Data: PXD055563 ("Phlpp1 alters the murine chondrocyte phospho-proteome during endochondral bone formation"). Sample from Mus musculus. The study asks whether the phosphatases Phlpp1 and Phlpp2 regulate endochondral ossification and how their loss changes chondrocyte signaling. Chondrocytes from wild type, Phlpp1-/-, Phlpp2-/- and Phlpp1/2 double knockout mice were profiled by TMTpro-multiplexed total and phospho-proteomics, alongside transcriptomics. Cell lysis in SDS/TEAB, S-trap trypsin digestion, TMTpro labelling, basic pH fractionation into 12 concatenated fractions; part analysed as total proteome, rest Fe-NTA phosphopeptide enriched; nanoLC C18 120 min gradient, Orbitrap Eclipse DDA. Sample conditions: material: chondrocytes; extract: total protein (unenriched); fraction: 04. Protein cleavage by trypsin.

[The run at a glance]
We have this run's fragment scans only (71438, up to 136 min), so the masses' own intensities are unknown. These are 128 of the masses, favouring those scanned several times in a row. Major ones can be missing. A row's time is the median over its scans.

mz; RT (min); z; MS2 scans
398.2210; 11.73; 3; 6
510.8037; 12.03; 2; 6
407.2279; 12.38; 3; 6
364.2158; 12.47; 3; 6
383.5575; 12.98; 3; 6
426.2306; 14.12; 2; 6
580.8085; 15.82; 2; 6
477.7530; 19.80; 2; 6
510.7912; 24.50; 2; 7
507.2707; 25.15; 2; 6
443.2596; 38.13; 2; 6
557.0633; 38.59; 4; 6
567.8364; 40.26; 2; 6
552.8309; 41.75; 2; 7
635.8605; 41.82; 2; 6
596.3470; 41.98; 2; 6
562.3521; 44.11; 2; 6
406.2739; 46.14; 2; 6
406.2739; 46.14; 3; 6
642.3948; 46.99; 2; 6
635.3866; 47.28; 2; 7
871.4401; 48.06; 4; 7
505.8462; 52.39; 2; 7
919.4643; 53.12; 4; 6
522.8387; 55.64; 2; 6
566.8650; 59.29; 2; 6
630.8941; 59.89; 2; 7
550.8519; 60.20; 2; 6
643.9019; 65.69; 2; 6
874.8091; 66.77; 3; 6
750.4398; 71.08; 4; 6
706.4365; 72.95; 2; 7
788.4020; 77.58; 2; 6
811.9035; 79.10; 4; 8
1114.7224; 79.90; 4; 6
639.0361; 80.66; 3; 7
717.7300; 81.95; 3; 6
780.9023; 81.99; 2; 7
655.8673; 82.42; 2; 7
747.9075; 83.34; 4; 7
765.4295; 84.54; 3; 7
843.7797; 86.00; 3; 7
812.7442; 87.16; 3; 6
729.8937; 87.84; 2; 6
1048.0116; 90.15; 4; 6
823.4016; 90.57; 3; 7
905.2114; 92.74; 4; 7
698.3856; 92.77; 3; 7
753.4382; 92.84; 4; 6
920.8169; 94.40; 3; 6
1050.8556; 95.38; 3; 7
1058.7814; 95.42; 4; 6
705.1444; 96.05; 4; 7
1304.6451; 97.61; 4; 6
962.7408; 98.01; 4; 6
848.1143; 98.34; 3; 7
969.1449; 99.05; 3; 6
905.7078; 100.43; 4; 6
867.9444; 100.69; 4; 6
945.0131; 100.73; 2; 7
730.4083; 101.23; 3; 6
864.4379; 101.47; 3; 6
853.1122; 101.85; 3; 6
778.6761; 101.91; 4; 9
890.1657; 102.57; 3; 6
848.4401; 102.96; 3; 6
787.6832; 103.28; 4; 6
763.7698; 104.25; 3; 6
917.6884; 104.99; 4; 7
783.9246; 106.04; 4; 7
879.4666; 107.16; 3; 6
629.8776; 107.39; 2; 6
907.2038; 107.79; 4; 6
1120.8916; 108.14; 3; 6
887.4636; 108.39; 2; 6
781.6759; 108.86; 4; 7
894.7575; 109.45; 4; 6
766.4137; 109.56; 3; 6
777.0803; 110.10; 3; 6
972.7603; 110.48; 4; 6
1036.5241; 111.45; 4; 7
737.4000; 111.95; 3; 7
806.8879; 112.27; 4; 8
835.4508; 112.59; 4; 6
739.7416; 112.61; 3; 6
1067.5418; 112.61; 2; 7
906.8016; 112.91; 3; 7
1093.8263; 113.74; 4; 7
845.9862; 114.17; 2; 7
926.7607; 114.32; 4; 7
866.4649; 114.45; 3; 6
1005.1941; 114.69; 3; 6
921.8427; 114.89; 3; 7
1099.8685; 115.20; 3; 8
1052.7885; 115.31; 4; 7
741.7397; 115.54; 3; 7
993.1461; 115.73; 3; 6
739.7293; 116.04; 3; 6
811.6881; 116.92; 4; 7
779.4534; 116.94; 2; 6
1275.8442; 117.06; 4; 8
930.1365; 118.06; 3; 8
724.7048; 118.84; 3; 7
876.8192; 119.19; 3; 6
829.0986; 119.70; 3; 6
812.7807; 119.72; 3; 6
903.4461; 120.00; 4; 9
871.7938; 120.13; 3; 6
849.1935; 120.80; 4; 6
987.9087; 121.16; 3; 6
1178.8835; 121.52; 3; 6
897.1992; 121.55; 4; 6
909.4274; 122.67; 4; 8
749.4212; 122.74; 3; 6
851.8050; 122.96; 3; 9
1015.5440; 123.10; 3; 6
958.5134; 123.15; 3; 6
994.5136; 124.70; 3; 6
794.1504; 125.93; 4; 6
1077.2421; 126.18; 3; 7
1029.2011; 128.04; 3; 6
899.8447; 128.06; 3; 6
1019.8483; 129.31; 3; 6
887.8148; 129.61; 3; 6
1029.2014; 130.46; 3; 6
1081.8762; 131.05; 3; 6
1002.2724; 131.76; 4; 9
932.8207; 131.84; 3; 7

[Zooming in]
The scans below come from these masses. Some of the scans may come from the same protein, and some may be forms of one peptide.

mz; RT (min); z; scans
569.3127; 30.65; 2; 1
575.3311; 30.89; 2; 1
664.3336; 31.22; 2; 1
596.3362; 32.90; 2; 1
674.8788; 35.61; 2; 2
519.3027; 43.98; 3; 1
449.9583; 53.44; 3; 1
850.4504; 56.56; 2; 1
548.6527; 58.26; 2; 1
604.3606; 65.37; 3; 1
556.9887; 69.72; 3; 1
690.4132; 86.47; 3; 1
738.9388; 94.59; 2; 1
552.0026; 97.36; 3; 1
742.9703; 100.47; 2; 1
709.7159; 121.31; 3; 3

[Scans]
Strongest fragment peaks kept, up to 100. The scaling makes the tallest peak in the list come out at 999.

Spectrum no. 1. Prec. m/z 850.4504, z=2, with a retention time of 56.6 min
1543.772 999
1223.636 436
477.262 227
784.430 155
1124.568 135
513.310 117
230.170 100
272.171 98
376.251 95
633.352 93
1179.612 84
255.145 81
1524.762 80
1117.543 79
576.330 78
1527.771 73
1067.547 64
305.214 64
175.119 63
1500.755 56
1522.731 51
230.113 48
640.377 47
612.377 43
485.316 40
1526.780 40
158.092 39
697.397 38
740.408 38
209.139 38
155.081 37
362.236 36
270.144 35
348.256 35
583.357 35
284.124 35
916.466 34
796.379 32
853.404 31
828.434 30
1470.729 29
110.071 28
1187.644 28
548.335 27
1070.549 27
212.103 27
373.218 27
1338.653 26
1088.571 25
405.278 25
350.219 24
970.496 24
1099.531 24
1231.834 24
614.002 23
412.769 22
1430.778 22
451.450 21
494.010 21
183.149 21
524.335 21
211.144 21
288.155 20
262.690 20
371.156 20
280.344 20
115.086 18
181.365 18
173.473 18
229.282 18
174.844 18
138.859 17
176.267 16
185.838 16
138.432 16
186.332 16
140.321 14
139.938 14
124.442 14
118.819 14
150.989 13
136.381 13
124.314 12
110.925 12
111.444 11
Assignments: y(1) +R (175.119), y(2) +P (272.171), y(3) +T (373.218), y(5) +PL (583.357), y(6) +G (640.377), y(7) +G (697.397), y(8) +S (784.430), y(10) +GE (970.496), y(11) +P (1067.547), y(12) +G (1124.568), y(13) +V (1223.636), y(14) +D (1338.653), b(1) +(tmtpro)-G (362.236), b(2) +D (477.262), b(3) +V (576.330), b(4) +G (633.352), b(7) +PGE (916.466), b(10) +SGG (1117.543), y(1)-NH3 (158.092), y(2)-NH3 (255.145), b(10)-H2O (1099.531), a(3) (548.335), int GPG (212.103), int PGE (284.124), int PGES (371.156), cleaved tag (305.214)
Possible identities:
#1 (tmtpro)-GDVGPGESGGPLTPR (99%)
Source protein: ETS domain-containing transcription factor ERF (Erf, P70459)

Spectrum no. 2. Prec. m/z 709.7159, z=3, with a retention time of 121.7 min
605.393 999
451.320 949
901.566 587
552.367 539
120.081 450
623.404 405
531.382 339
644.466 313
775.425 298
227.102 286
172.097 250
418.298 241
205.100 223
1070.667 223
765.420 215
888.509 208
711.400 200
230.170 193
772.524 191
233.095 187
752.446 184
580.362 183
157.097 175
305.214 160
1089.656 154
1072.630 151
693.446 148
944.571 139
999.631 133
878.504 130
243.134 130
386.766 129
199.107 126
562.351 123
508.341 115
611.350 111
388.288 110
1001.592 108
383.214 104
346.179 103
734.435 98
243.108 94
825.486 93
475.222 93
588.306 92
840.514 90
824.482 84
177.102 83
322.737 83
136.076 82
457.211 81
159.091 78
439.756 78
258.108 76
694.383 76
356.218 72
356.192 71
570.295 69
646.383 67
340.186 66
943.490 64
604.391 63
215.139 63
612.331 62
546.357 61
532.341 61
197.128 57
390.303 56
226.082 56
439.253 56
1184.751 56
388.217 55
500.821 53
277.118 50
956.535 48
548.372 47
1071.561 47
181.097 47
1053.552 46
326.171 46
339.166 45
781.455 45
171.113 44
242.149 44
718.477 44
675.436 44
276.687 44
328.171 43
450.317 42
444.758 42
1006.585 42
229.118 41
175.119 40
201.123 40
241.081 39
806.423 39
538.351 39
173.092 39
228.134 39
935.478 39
Assignments: y(1) +K(tmtpro) (451.320), y(2) +T (552.367), y(2)++ (276.687), y(3) +A (623.404), y(4) +E (752.446), y(6) +GF (956.535), y(7) +D (1071.561), b(2) +TM (233.095), b(3) +L (346.179), b(4) +E (475.222), b(5) +L (588.306), b(8) +LNQ (943.490), y(3)-H2O (605.393), y(4)-H2O (734.435), y(7)-H2O (1053.552), b(3)-H2O (328.171), b(4)-H2O (457.211), b(5)-H2O (570.295), a(2) (205.100), int LNQ (356.192), int LEL (356.218), immonium F (120.081), cleaved tag (305.214)
Possible identities:
#1 TMLELLNQLDGFEATK(tmtpro) (99%)
Source protein: 26S proteasome regulatory subunit 8 (Psmc5, P62196)

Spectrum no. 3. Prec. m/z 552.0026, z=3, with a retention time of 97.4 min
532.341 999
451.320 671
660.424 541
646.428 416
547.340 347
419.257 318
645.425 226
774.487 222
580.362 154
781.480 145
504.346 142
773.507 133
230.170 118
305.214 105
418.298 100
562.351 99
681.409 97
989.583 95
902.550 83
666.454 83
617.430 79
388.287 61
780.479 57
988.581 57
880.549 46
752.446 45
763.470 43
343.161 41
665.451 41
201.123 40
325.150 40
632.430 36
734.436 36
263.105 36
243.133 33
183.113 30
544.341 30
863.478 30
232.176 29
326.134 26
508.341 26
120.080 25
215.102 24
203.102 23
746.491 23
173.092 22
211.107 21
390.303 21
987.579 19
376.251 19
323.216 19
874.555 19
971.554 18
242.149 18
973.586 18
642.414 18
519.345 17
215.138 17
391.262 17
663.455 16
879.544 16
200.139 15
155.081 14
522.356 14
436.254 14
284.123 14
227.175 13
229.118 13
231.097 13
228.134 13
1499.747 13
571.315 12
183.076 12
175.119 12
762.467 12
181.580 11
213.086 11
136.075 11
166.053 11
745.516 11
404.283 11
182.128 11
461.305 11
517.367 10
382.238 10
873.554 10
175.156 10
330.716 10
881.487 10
Assignments: y(1) +K(tmtpro) (451.320), y(2) +E (580.362), y(3) +T (681.409), y(4) +A (752.446), y(5) +E (881.487), b(1) +(tmtpro)-I (418.298), b(2) +E (547.340), b(3) +L (660.424), b(4) +L (773.507), b(5) +E (902.550), b(6) +A (973.586), y(2)-H2O (562.351), y(4)-H2O (734.436), y(5)-H2O (863.478), b(3)-H2O (642.414), a(1) (390.303), a(2) (519.345), a(3) (632.430), a(4) (745.516), a(5) (874.555), cleaved tag (305.214)
Possible identities:
#1 (tmtpro)-IELLEATEK(tmtpro) (99%)
Source protein: Structural maintenance of chromosomes protein 5 (Smc5, Q8CG46)
Further peaks fit a co-eluting peptide: (tmtpro)-NLLQVDLTK(tmtpro) (3+, m/z 551.35): b(2) (532.341), b(3) (645.425), y(3) (665.451), y(4) (780.479), y(5) (879.544), b(6) (987.579)

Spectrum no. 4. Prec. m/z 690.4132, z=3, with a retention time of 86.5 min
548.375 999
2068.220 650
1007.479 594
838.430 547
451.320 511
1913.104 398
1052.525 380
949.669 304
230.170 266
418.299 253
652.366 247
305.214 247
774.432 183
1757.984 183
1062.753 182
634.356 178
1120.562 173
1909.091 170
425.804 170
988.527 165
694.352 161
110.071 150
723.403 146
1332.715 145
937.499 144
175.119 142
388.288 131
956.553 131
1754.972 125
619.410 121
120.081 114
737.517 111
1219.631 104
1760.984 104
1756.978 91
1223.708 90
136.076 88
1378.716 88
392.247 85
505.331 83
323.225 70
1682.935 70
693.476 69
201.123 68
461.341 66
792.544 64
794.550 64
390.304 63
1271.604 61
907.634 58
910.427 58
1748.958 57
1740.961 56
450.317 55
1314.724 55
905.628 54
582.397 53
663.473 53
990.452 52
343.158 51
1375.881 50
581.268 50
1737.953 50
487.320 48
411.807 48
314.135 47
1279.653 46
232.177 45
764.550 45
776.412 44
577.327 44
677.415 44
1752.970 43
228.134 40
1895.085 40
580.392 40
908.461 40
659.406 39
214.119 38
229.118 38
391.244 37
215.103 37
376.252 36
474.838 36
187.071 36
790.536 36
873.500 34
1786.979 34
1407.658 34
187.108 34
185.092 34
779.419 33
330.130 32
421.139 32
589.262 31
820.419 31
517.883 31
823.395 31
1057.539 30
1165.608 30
Assignments: y(1) +R (175.119), y(5) (581.268), y(6) +L (694.352), y(7) +E (823.395), y(8) +S (910.427), y(9) +P (1007.479), y(10) +I (1120.562), y(11) +V (1219.631), y(12) +L (1332.715), b(1) +(tmtpro)-K(tmtpro) (737.517), b(2)++ +L (425.804), b(3) +V (949.669), b(4) +I (1062.753), b(7) +PSE (1375.881), y(9)-NH3 (990.452), int PSE (314.135), immonium Y (136.076), cleaved tag (305.214)
Possible identities:
#1 (tmtpro)-K(tmtpro)LVIPSELGYGER (99%)
Source protein: Peptidyl-prolyl cis-trans isomerase FKBP2 (Fkbp2, P45878)
Further peaks fit a co-eluting peptide: (tmtpro)-ISM(ox)ADVDLNVAAPK(tmtpro) (3+, m/z 690.06): y(1) (451.320), b(2) (505.331), y(2) (548.375), y(3) (619.410), b(3) (652.366), b(4) (723.403), b(5) (838.430), b(6) (937.499), b(7) (1052.525), b(8) (1165.608), b(9) (1279.653), b(10) (1378.716)

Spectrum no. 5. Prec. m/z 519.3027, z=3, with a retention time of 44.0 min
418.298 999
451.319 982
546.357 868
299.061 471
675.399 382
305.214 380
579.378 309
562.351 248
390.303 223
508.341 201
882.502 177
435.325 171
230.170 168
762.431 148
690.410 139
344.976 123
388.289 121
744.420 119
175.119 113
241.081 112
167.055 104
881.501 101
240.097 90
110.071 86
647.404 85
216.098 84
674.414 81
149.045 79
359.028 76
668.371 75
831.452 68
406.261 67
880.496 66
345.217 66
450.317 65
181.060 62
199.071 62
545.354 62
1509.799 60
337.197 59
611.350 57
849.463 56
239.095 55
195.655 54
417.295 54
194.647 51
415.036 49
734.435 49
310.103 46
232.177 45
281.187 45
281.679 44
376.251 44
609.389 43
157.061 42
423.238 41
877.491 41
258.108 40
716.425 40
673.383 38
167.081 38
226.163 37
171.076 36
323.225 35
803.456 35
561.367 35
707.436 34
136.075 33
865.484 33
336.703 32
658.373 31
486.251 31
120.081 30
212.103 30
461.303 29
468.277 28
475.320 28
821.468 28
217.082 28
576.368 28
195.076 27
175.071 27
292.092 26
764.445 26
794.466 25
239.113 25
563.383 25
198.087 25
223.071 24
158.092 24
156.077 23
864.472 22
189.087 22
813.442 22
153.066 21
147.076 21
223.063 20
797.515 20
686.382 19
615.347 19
Assignments: y(1) +K(tmtpro) (451.319), y(1)++ (226.163), y(2) +Q (579.378), y(3) +Q (707.436), y(4) +S (794.466), y(5) +S (881.501), b(1) +(tmtpro)-L (418.298), b(2) +Q (546.357), b(3) +E (675.399), b(4) +S (762.431), b(5) +S (849.463), y(2)-H2O (561.367), y(2)-NH3 (562.351), y(2)-NH3++ (281.679), y(3)-NH3 (690.410), y(5)-NH3 (864.472), b(3)-NH3 (658.373), b(4)-H2O (744.420), b(5)-H2O (831.452), a(1) (390.303), a(3) (647.404), a(4) (734.435), a(5) (821.468), int SS-CO (147.076), int SS-H2O (157.061), int SS (175.071), int ES-CO (189.087), int SQ-H2O (198.087), int ES-H2O (199.071), int SQ (216.098), int ES (217.082), int QE-H2O (240.097), int QE (258.108), cleaved tag (305.214)
Possible identities:
#1 (tmtpro)-LQESSQQK(tmtpro) (99%)
Source protein: Deoxynucleotidyltransferase terminal-interacting protein 2 (Dnttip2, Q8R2M2)

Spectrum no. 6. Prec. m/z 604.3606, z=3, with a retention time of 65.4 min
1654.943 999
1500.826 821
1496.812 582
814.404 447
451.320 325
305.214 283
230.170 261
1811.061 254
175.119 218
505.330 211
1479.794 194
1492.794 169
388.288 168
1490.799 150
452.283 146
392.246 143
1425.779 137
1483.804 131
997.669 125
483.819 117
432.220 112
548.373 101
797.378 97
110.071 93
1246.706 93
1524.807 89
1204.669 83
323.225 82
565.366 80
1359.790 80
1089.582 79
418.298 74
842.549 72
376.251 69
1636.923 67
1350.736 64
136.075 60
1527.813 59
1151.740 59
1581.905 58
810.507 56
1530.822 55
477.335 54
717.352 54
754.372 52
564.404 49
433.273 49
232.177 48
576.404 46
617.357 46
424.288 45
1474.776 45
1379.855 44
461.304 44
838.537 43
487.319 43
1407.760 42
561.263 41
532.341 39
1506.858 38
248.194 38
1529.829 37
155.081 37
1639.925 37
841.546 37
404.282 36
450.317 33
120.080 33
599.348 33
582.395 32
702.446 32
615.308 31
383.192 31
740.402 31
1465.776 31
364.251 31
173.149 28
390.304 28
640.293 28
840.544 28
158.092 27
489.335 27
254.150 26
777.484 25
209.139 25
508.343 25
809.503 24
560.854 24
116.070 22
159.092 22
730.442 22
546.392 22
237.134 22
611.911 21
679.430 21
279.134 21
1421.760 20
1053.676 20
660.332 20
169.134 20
Assignments: y(1) +R (175.119), y(3) +QE (432.220), y(4) +E (561.263), y(5) +V (660.332), y(6) +G (717.352), y(7) +P (814.404), y(8) +K(tmtpro) (1246.706), y(9) +I (1359.790), b(1) +(tmtpro)-F (452.283), b(2) +I (565.366), b(3) +K(tmtpro) (997.669), b(5) +PG (1151.740), b(7) +VE (1379.855), y(1)-NH3 (158.092), y(7)-NH3 (797.378), a(1) (424.288), p (1811.061), immonium F (120.080), cleaved tag (305.214)
Possible identities:
#1 (tmtpro)-FIK(tmtpro)PGVEQER (99%)
Source protein: Transcription elongation factor, mitochondrial (Tefm, Q5SSK3)

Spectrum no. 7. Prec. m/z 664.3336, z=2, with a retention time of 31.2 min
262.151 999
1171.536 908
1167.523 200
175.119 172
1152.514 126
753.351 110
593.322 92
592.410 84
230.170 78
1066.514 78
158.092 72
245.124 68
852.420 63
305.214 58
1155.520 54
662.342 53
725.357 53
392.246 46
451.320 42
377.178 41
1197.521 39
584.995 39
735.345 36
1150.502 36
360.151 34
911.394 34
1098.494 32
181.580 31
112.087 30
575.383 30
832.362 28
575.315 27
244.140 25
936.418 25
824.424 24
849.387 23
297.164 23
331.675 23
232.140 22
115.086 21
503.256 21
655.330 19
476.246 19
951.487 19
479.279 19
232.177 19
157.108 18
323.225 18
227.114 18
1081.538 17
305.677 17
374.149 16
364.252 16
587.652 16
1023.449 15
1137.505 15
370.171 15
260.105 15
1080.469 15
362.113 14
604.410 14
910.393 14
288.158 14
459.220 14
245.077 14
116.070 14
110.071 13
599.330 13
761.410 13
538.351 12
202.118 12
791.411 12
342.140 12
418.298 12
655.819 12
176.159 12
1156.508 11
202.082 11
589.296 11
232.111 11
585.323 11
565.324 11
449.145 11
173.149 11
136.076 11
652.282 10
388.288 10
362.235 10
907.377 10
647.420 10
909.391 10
Assignments: y(1) +R (175.119), y(2) +S (262.151), y(3) +D (377.178), y(4) +V (476.246), y(5) +V (575.315), y(5)++ (288.158), y(6) +C(cam) (735.345), y(7) +N (849.387), y(8) +S (936.418), b(1) +(tmtpro)-S (392.246), b(2) +S (479.279), b(3) +N (593.322), b(4) +C(cam) (753.351), b(5) +V (852.420), b(6) +V (951.487), b(7) +D (1066.514), y(1)-H2O (157.108), y(1)-NH3 (158.092), y(2)-H2O (244.140), y(2)-NH3 (245.124), y(3)-NH3 (360.151), y(4)-NH3 (459.220), y(7)-NH3 (832.362), a(1) (364.252), a(3) (565.324), a(4) (725.357), a(5) (824.424), p-H2O++ (655.330), p-NH3++ (655.819), int SN (202.082), int C(cam)V-CO (232.111), int C(cam)V (260.105), int SNC(cam) (362.113), int NC(cam)V (374.149), immonium R-NH3 (112.087), cleaved tag (305.214)
Possible identities:
#1 (tmtpro)-SSNC(cam)VVDSR (99%)
Source protein: Atrial natriuretic peptide receptor 2 (Npr2, Q6VVW5)

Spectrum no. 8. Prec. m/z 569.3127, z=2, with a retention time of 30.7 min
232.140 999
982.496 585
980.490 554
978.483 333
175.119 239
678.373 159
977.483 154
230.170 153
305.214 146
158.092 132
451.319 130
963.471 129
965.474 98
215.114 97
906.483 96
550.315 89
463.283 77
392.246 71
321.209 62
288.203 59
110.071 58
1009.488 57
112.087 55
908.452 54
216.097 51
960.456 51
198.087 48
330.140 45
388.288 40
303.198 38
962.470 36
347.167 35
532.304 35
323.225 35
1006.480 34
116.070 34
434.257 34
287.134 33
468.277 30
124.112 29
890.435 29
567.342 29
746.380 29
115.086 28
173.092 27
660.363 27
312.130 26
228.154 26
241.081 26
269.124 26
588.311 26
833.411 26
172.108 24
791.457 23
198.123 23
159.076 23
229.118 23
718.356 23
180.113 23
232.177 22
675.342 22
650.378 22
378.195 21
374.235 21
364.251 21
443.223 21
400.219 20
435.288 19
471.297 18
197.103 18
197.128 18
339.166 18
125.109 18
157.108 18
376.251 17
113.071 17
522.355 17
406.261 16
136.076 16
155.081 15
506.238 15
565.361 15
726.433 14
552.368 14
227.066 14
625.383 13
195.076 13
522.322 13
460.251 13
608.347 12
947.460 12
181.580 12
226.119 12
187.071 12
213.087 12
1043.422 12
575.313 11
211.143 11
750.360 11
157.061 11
Assignments: y(1) +R (175.119), y(2) +G (232.140), y(3) +D (347.167), y(4) +I (460.251), y(5) +Q (588.311), y(6) +S (675.342), y(7) +A (746.380), b(1) +(tmtpro)-S (392.246), b(2) +A (463.283), b(3) +S (550.315), b(4) +Q (678.373), b(5) +I (791.457), b(6) +D (906.483), y(1)-H2O (157.108), y(1)-NH3 (158.092), y(2)-NH3 (215.114), y(3)-NH3 (330.140), y(4)-NH3 (443.223), b(3)-H2O (532.304), b(4)-H2O (660.363), a(1) (364.251), a(2) (435.288), a(3) (522.322), a(4) (650.378), int ASQ-H2O (269.124), int ASQ (287.134), int ASQI (400.219), immonium R-NH3 (112.087), cleaved tag (305.214)
Possible identities:
#1 (tmtpro)-SASQIDGR (99%)
Source protein: Adhesion G-protein coupled receptor G6 (Adgrg6, Q6F3F9)

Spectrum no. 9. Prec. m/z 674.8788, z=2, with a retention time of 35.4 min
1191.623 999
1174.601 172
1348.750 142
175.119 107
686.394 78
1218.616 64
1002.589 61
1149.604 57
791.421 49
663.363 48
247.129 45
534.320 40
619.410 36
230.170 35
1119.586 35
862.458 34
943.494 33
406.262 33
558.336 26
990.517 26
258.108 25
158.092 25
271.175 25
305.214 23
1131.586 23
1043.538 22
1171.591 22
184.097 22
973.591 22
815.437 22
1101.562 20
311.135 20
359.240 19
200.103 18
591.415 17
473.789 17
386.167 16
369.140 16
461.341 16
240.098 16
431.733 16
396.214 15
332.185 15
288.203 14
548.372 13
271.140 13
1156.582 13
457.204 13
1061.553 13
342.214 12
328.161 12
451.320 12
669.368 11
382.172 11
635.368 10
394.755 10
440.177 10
Assignments: y(1) +R (175.119), y(2) +L (288.203), y(3) +A (359.240), y(5) +AQ (558.336), y(6) +Q (686.394), y(7) +E (815.437), y(8) +Q (943.494), b(1) +(tmtpro)-T (406.262), b(2) +Q (534.320), b(3) +E (663.363), b(4) +Q (791.421), b(5) +A (862.458), b(6) +Q (990.517), b(7) +A (1061.553), y(1)-NH3 (158.092), y(2)-NH3 (271.175), y(3)-NH3 (342.214), y(6)-NH3 (669.368), b(7)-H2O (1043.538), a(3) (635.368), p (1348.750), int AQA (271.140), int QAQ (328.161), int QEQ (386.167), int QEQA (457.204), cleaved tag (305.214)
Possible identities:
#1 (tmtpro)-TQEQAQALR (99%)
Source protein: Atrial natriuretic peptide receptor 2 (Npr2, Q6VVW5)

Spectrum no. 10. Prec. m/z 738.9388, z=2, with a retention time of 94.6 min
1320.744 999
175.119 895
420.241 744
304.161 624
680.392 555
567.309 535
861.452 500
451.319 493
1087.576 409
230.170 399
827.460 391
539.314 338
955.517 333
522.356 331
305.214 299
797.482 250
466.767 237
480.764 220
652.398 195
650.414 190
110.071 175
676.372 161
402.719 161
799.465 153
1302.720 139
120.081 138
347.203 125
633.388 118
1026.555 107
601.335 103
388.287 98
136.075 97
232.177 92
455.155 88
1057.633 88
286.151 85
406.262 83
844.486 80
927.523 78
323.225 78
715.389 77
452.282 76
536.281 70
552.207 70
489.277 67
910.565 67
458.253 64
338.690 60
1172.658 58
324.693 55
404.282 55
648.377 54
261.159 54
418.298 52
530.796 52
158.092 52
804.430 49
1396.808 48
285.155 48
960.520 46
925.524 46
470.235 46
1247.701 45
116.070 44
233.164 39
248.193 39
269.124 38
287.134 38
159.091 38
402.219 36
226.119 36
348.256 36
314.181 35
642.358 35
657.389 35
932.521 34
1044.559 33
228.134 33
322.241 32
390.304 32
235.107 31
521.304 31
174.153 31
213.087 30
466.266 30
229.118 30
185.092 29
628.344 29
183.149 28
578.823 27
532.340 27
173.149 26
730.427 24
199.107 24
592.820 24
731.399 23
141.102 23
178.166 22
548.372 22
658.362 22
Assignments: y(1) +K(tmtpro) (451.319), y(2) +A (522.356), y(3) +Q (650.414), y(4) +F (797.482), y(5) +L (910.565), y(6) +F (1057.633), b(1) +(tmtpro)-D (420.241), b(2) +F (567.309), b(3) +L (680.392), b(4) +F (827.460), b(5) +Q (955.517), b(6) +A (1026.555), y(3)-NH3 (633.388), a(2) (539.314), a(3) (652.398), a(4) (799.465), a(5) (927.523), p-NH3++ (730.427), immonium F (120.081), cleaved tag (305.214)
Possible identities:
#1 (tmtpro)-DFLFQAK(tmtpro) (99%)
Source protein: Cytokine receptor-like factor 1 (Crlf1, Q9JM58)

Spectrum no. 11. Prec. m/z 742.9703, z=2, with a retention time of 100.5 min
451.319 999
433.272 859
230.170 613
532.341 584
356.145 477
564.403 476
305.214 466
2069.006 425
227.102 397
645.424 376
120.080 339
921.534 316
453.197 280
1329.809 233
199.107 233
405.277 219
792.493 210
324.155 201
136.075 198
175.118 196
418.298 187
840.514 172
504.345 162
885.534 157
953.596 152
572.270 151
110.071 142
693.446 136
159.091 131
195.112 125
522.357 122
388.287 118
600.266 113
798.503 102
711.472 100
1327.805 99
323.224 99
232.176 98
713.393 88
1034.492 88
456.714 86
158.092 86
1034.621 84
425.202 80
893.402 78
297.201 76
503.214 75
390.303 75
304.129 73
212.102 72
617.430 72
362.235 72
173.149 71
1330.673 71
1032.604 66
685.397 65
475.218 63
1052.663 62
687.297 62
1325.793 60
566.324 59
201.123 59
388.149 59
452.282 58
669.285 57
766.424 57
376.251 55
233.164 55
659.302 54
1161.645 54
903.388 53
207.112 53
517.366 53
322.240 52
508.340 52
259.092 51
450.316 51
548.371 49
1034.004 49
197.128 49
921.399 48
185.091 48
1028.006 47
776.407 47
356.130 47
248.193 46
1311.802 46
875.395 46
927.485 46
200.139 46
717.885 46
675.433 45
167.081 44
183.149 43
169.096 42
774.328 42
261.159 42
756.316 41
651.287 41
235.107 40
Assignments: y(1) +K(tmtpro) (451.319), y(2) +L (564.403), y(3) +E (693.446), y(4) +F (840.514), y(5) +L (953.596), y(6) +V (1052.663), b(1) +(tmtpro)-Q (433.272), b(2) +V (532.341), b(3) +L (645.424), b(4) +F (792.493), b(5) +E (921.534), b(6) +L (1034.621), y(3)-H2O (675.433), a(1) (405.277), a(2) (504.345), a(3) (617.430), immonium F (120.080), cleaved tag (305.214)
Possible identities:
#1 (tmtpro)-QVLFELK(tmtpro) (99%)
Source protein: Atrial natriuretic peptide receptor 2 (Npr2, Q6VVW5)

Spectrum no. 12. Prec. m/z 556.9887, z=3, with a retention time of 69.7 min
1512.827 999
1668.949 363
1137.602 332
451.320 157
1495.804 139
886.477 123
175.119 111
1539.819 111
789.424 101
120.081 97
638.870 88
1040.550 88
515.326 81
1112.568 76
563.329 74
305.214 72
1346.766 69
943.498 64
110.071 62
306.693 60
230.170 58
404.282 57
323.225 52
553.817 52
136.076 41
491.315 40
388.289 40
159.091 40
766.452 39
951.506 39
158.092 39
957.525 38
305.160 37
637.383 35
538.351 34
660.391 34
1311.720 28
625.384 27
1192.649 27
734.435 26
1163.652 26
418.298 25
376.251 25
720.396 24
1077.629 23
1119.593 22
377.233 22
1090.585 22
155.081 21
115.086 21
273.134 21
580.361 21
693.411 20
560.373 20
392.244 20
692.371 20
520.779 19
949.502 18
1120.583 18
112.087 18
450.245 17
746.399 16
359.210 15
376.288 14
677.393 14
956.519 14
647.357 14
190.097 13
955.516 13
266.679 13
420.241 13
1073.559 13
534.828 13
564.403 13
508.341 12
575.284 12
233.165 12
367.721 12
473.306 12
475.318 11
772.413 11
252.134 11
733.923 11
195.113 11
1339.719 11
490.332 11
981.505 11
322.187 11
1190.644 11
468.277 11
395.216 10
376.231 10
Assignments: y(1) +R (175.119), y(2) +F (322.187), y(4) +GA (450.245), y(5) +L (563.329), y(6) +E (692.371), y(7) +P (789.424), y(7)++ (395.216), y(8) +P (886.477), y(9) +G (943.498), y(10) +P (1040.550), y(10)++ (520.779), y(11) +P (1137.602), y(12)++ +R (647.357), b(1) +(tmtpro)-A (376.251), b(2)++ +R (266.679), b(5)++ +PPG (392.244), b(8)++ +PPE (553.817), b(10)++ +LG (638.870), y(1)-NH3 (158.092), y(2)-NH3 (305.160), y(11)-H2O (1119.593), y(11)-NH3 (1120.583), b(2)-NH3 (515.326), b(3)-NH3++ (306.693), b(5)-NH3 (766.452), p (1668.949), int PPG (252.134), int PPGPPE (575.284), immonium R-NH3 (112.087), immonium F (120.081), cleaved tag (305.214)
Possible identities:
#1 (tmtpro)-ARPPGPPELGAFR (99%)
Source protein: ETS domain-containing transcription factor ERF (Erf, P70459)

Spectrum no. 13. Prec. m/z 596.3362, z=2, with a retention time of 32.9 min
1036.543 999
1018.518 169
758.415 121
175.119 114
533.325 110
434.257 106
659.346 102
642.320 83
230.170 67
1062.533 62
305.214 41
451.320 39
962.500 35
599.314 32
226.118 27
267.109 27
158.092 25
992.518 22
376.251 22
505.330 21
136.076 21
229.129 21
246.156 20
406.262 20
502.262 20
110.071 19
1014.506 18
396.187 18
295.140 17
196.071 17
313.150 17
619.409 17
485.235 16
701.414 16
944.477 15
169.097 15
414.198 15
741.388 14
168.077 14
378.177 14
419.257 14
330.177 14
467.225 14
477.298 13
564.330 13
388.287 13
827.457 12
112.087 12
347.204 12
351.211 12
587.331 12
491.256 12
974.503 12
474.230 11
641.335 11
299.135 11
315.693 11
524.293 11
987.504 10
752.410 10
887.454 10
Assignments: y(1) +R (175.119), y(2) +A (246.156), y(3) +T (347.204), y(5) +GS (491.256), y(7) +PA (659.346), y(7)++ (330.177), y(8) +V (758.415), b(1) +(tmtpro)-E (434.257), b(2) +V (533.325), b(4) +PA (701.414), y(1)-NH3 (158.092), y(2)-NH3 (229.129), y(5)-NH3 (474.230), y(7)-H2O (641.335), y(7)-NH3 (642.320), y(8)-NH3 (741.388), b(6)-H2O (827.457), a(1) (406.262), a(2) (505.330), p-H2O++ (587.331), int PAG (226.118), int PAGS (313.150), int PAGST (414.198), int PAGSTA (485.235), immonium R-NH3 (112.087), cleaved tag (305.214)
Possible identities:
#1 (tmtpro)-EVPAGSTAR (99%)
Source protein: Phosphatase and actin regulator 4 (Phactr4, Q501J7)

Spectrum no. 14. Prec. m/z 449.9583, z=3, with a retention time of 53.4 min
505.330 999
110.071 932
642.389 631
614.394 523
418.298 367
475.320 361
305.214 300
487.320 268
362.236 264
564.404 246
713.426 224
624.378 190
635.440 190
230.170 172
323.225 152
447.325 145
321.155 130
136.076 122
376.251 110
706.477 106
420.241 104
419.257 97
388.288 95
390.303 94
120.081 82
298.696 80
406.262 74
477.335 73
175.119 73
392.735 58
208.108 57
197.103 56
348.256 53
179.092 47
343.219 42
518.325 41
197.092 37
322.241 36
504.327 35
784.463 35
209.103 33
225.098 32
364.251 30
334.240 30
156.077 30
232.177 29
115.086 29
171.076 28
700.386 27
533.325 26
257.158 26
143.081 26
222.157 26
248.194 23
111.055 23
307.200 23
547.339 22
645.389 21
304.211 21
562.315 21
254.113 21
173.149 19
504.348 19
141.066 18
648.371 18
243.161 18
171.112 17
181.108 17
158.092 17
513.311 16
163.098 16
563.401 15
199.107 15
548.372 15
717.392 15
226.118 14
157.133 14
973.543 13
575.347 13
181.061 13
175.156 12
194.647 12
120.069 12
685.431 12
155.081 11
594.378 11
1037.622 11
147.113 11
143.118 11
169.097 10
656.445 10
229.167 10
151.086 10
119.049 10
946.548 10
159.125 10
Assignments: y(2) +LK(tmtpro) (564.404), y(3) +A (635.440), y(4) +A (706.477), b(1) +(tmtpro)-L (418.298), b(2) +S (505.330), b(3) +H (642.389), b(4) +A (713.426), b(5) +A (784.463), b(5)++ (392.735), b(2)-H2O (487.320), b(3)-H2O (624.378), a(1) (390.303), a(2) (477.335), a(3) (614.394), a(4) (685.431), int AA-CO (115.086), int AA (143.081), int HA-CO (181.108), int SH-CO (197.103), int HA (209.103), int SH (225.098), immonium H (110.071), cleaved tag (305.214)
Possible identities:
#1 (tmtpro)-LSHAALK(tmtpro) (99%)
Source protein: Phosphatase and actin regulator 4 (Phactr4, Q501J7)

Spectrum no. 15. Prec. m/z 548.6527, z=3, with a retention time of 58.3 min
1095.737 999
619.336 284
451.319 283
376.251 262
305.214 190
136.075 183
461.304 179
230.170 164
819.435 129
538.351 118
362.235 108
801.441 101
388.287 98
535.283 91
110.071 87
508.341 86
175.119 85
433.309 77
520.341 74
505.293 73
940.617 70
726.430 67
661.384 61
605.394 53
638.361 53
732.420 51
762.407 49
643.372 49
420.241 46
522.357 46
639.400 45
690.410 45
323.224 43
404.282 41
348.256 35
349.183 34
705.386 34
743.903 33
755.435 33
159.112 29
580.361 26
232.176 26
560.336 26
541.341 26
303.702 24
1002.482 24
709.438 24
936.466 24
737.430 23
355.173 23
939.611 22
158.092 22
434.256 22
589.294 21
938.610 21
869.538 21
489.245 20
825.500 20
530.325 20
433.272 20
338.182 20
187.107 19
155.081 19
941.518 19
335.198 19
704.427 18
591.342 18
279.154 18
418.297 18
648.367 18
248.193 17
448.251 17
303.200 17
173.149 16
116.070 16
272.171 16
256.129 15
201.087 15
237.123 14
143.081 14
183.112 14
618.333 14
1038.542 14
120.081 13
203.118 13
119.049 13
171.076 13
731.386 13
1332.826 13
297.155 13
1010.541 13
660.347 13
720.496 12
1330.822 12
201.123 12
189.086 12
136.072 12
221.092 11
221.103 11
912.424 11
Assignments: y(1) +K(tmtpro) (451.319), y(2) +S (538.351), y(3) +T (639.400), y(4) +S (726.430), y(5) +V (825.500), b(1) +(tmtpro)-A (376.251), b(2) +E (505.293), b(3) +N (619.336), b(4) +I (732.420), y(1)-H2O (433.309), y(2)-H2O (520.341), y(6)-NH3++ (448.251), b(5)-H2O (801.441), a(1) (348.256), a(3) (591.342), a(4) (704.427), cleaved tag (305.214)
Possible identities:
#1 (tmtpro)-AENISVSTSK(tmtpro) (99%)
Source protein: PHD finger protein 3 (Phf3, B2RQG2)

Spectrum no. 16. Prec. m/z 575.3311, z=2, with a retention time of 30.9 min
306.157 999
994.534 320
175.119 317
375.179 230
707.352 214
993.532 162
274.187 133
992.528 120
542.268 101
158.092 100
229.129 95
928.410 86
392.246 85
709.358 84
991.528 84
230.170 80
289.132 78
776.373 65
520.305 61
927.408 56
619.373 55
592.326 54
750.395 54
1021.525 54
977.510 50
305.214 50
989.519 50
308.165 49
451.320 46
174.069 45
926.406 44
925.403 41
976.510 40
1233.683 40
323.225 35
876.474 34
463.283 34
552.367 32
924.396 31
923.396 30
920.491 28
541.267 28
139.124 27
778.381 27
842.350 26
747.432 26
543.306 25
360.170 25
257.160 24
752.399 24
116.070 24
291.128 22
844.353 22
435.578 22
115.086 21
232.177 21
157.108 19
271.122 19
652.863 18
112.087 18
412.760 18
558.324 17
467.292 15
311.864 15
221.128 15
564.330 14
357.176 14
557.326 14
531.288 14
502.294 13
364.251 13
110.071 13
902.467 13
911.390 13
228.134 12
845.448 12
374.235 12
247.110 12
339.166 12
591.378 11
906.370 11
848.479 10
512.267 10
Assignments: y(1) +R (175.119), y(2) +V (274.187), y(4) +QE (531.288), b(1) +(tmtpro)-S (392.246), b(2) +Q (520.305), b(3) +V (619.373), b(4) +Q (747.432), b(5) +E (876.474), y(1)-H2O (157.108), y(1)-NH3 (158.092), y(2)-NH3 (257.160), b(2)-H2O (502.294), a(1) (364.251), a(3) (591.378), a(5) (848.479), immonium R-NH3 (112.087), cleaved tag (305.214)
Possible identities:
#1 (tmtpro)-SQVQEVR (99%)
Source protein: Diablo IAP-binding mitochondrial protein (Diablo, Q9JIQ3)

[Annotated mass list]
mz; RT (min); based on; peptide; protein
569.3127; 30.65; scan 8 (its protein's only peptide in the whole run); (tmtpro)-SASQIDGR; Adgrg6 (rests on one peptide)
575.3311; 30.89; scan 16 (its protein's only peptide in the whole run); (tmtpro)-SQVQEVR; Diablo (rests on one peptide)
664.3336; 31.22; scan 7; (tmtpro)-SSNC(cam)VVDSR; Npr2
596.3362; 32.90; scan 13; (tmtpro)-EVPAGSTAR; Phactr4
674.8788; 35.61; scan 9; (tmtpro)-TQEQAQALR; Npr2
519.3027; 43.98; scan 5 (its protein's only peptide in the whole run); (tmtpro)-LQESSQQK(tmtpro); Dnttip2 (rests on one peptide)
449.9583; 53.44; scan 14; (tmtpro)-LSHAALK(tmtpro); Phactr4
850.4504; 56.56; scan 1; (tmtpro)-GDVGPGESGGPLTPR; Erf
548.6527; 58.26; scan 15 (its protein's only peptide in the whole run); (tmtpro)-AENISVSTSK(tmtpro); Phf3 (rests on one peptide)
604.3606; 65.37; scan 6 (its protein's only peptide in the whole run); (tmtpro)-FIK(tmtpro)PGVEQER; Tefm (rests on one peptide)
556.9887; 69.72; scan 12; (tmtpro)-ARPPGPPELGAFR; Erf
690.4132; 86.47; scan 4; (tmtpro)-K(tmtpro)LVIPSELGYGER; Fkbp2
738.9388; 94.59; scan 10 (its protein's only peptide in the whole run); (tmtpro)-DFLFQAK(tmtpro); Crlf1 (rests on one peptide)
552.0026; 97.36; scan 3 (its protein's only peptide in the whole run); (tmtpro)-IELLEATEK(tmtpro); Smc5 (rests on one peptide)
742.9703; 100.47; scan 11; (tmtpro)-QVLFELK(tmtpro); Npr2
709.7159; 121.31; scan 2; TMLELLNQLDGFEATK(tmtpro); Psmc5

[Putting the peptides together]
- Scans 1 and 12: 2 peptides of ETS domain-containing transcription factor ERF (Erf, P70459). These scans cover residues 206-218 and 517-531 of its 551 residues.
- Scans 7, 9 and 11: 3 peptides of Atrial natriuretic peptide receptor 2 (Npr2, Q6VVW5). These scans cover residues 279-287, 563-569 and 647-655 of its 1047 residues.
- Scans 13 and 14: 2 peptides of Phosphatase and actin regulator 4 (Phactr4, Q501J7). These scans cover residues 98-104 and 181-189 of its 694 residues.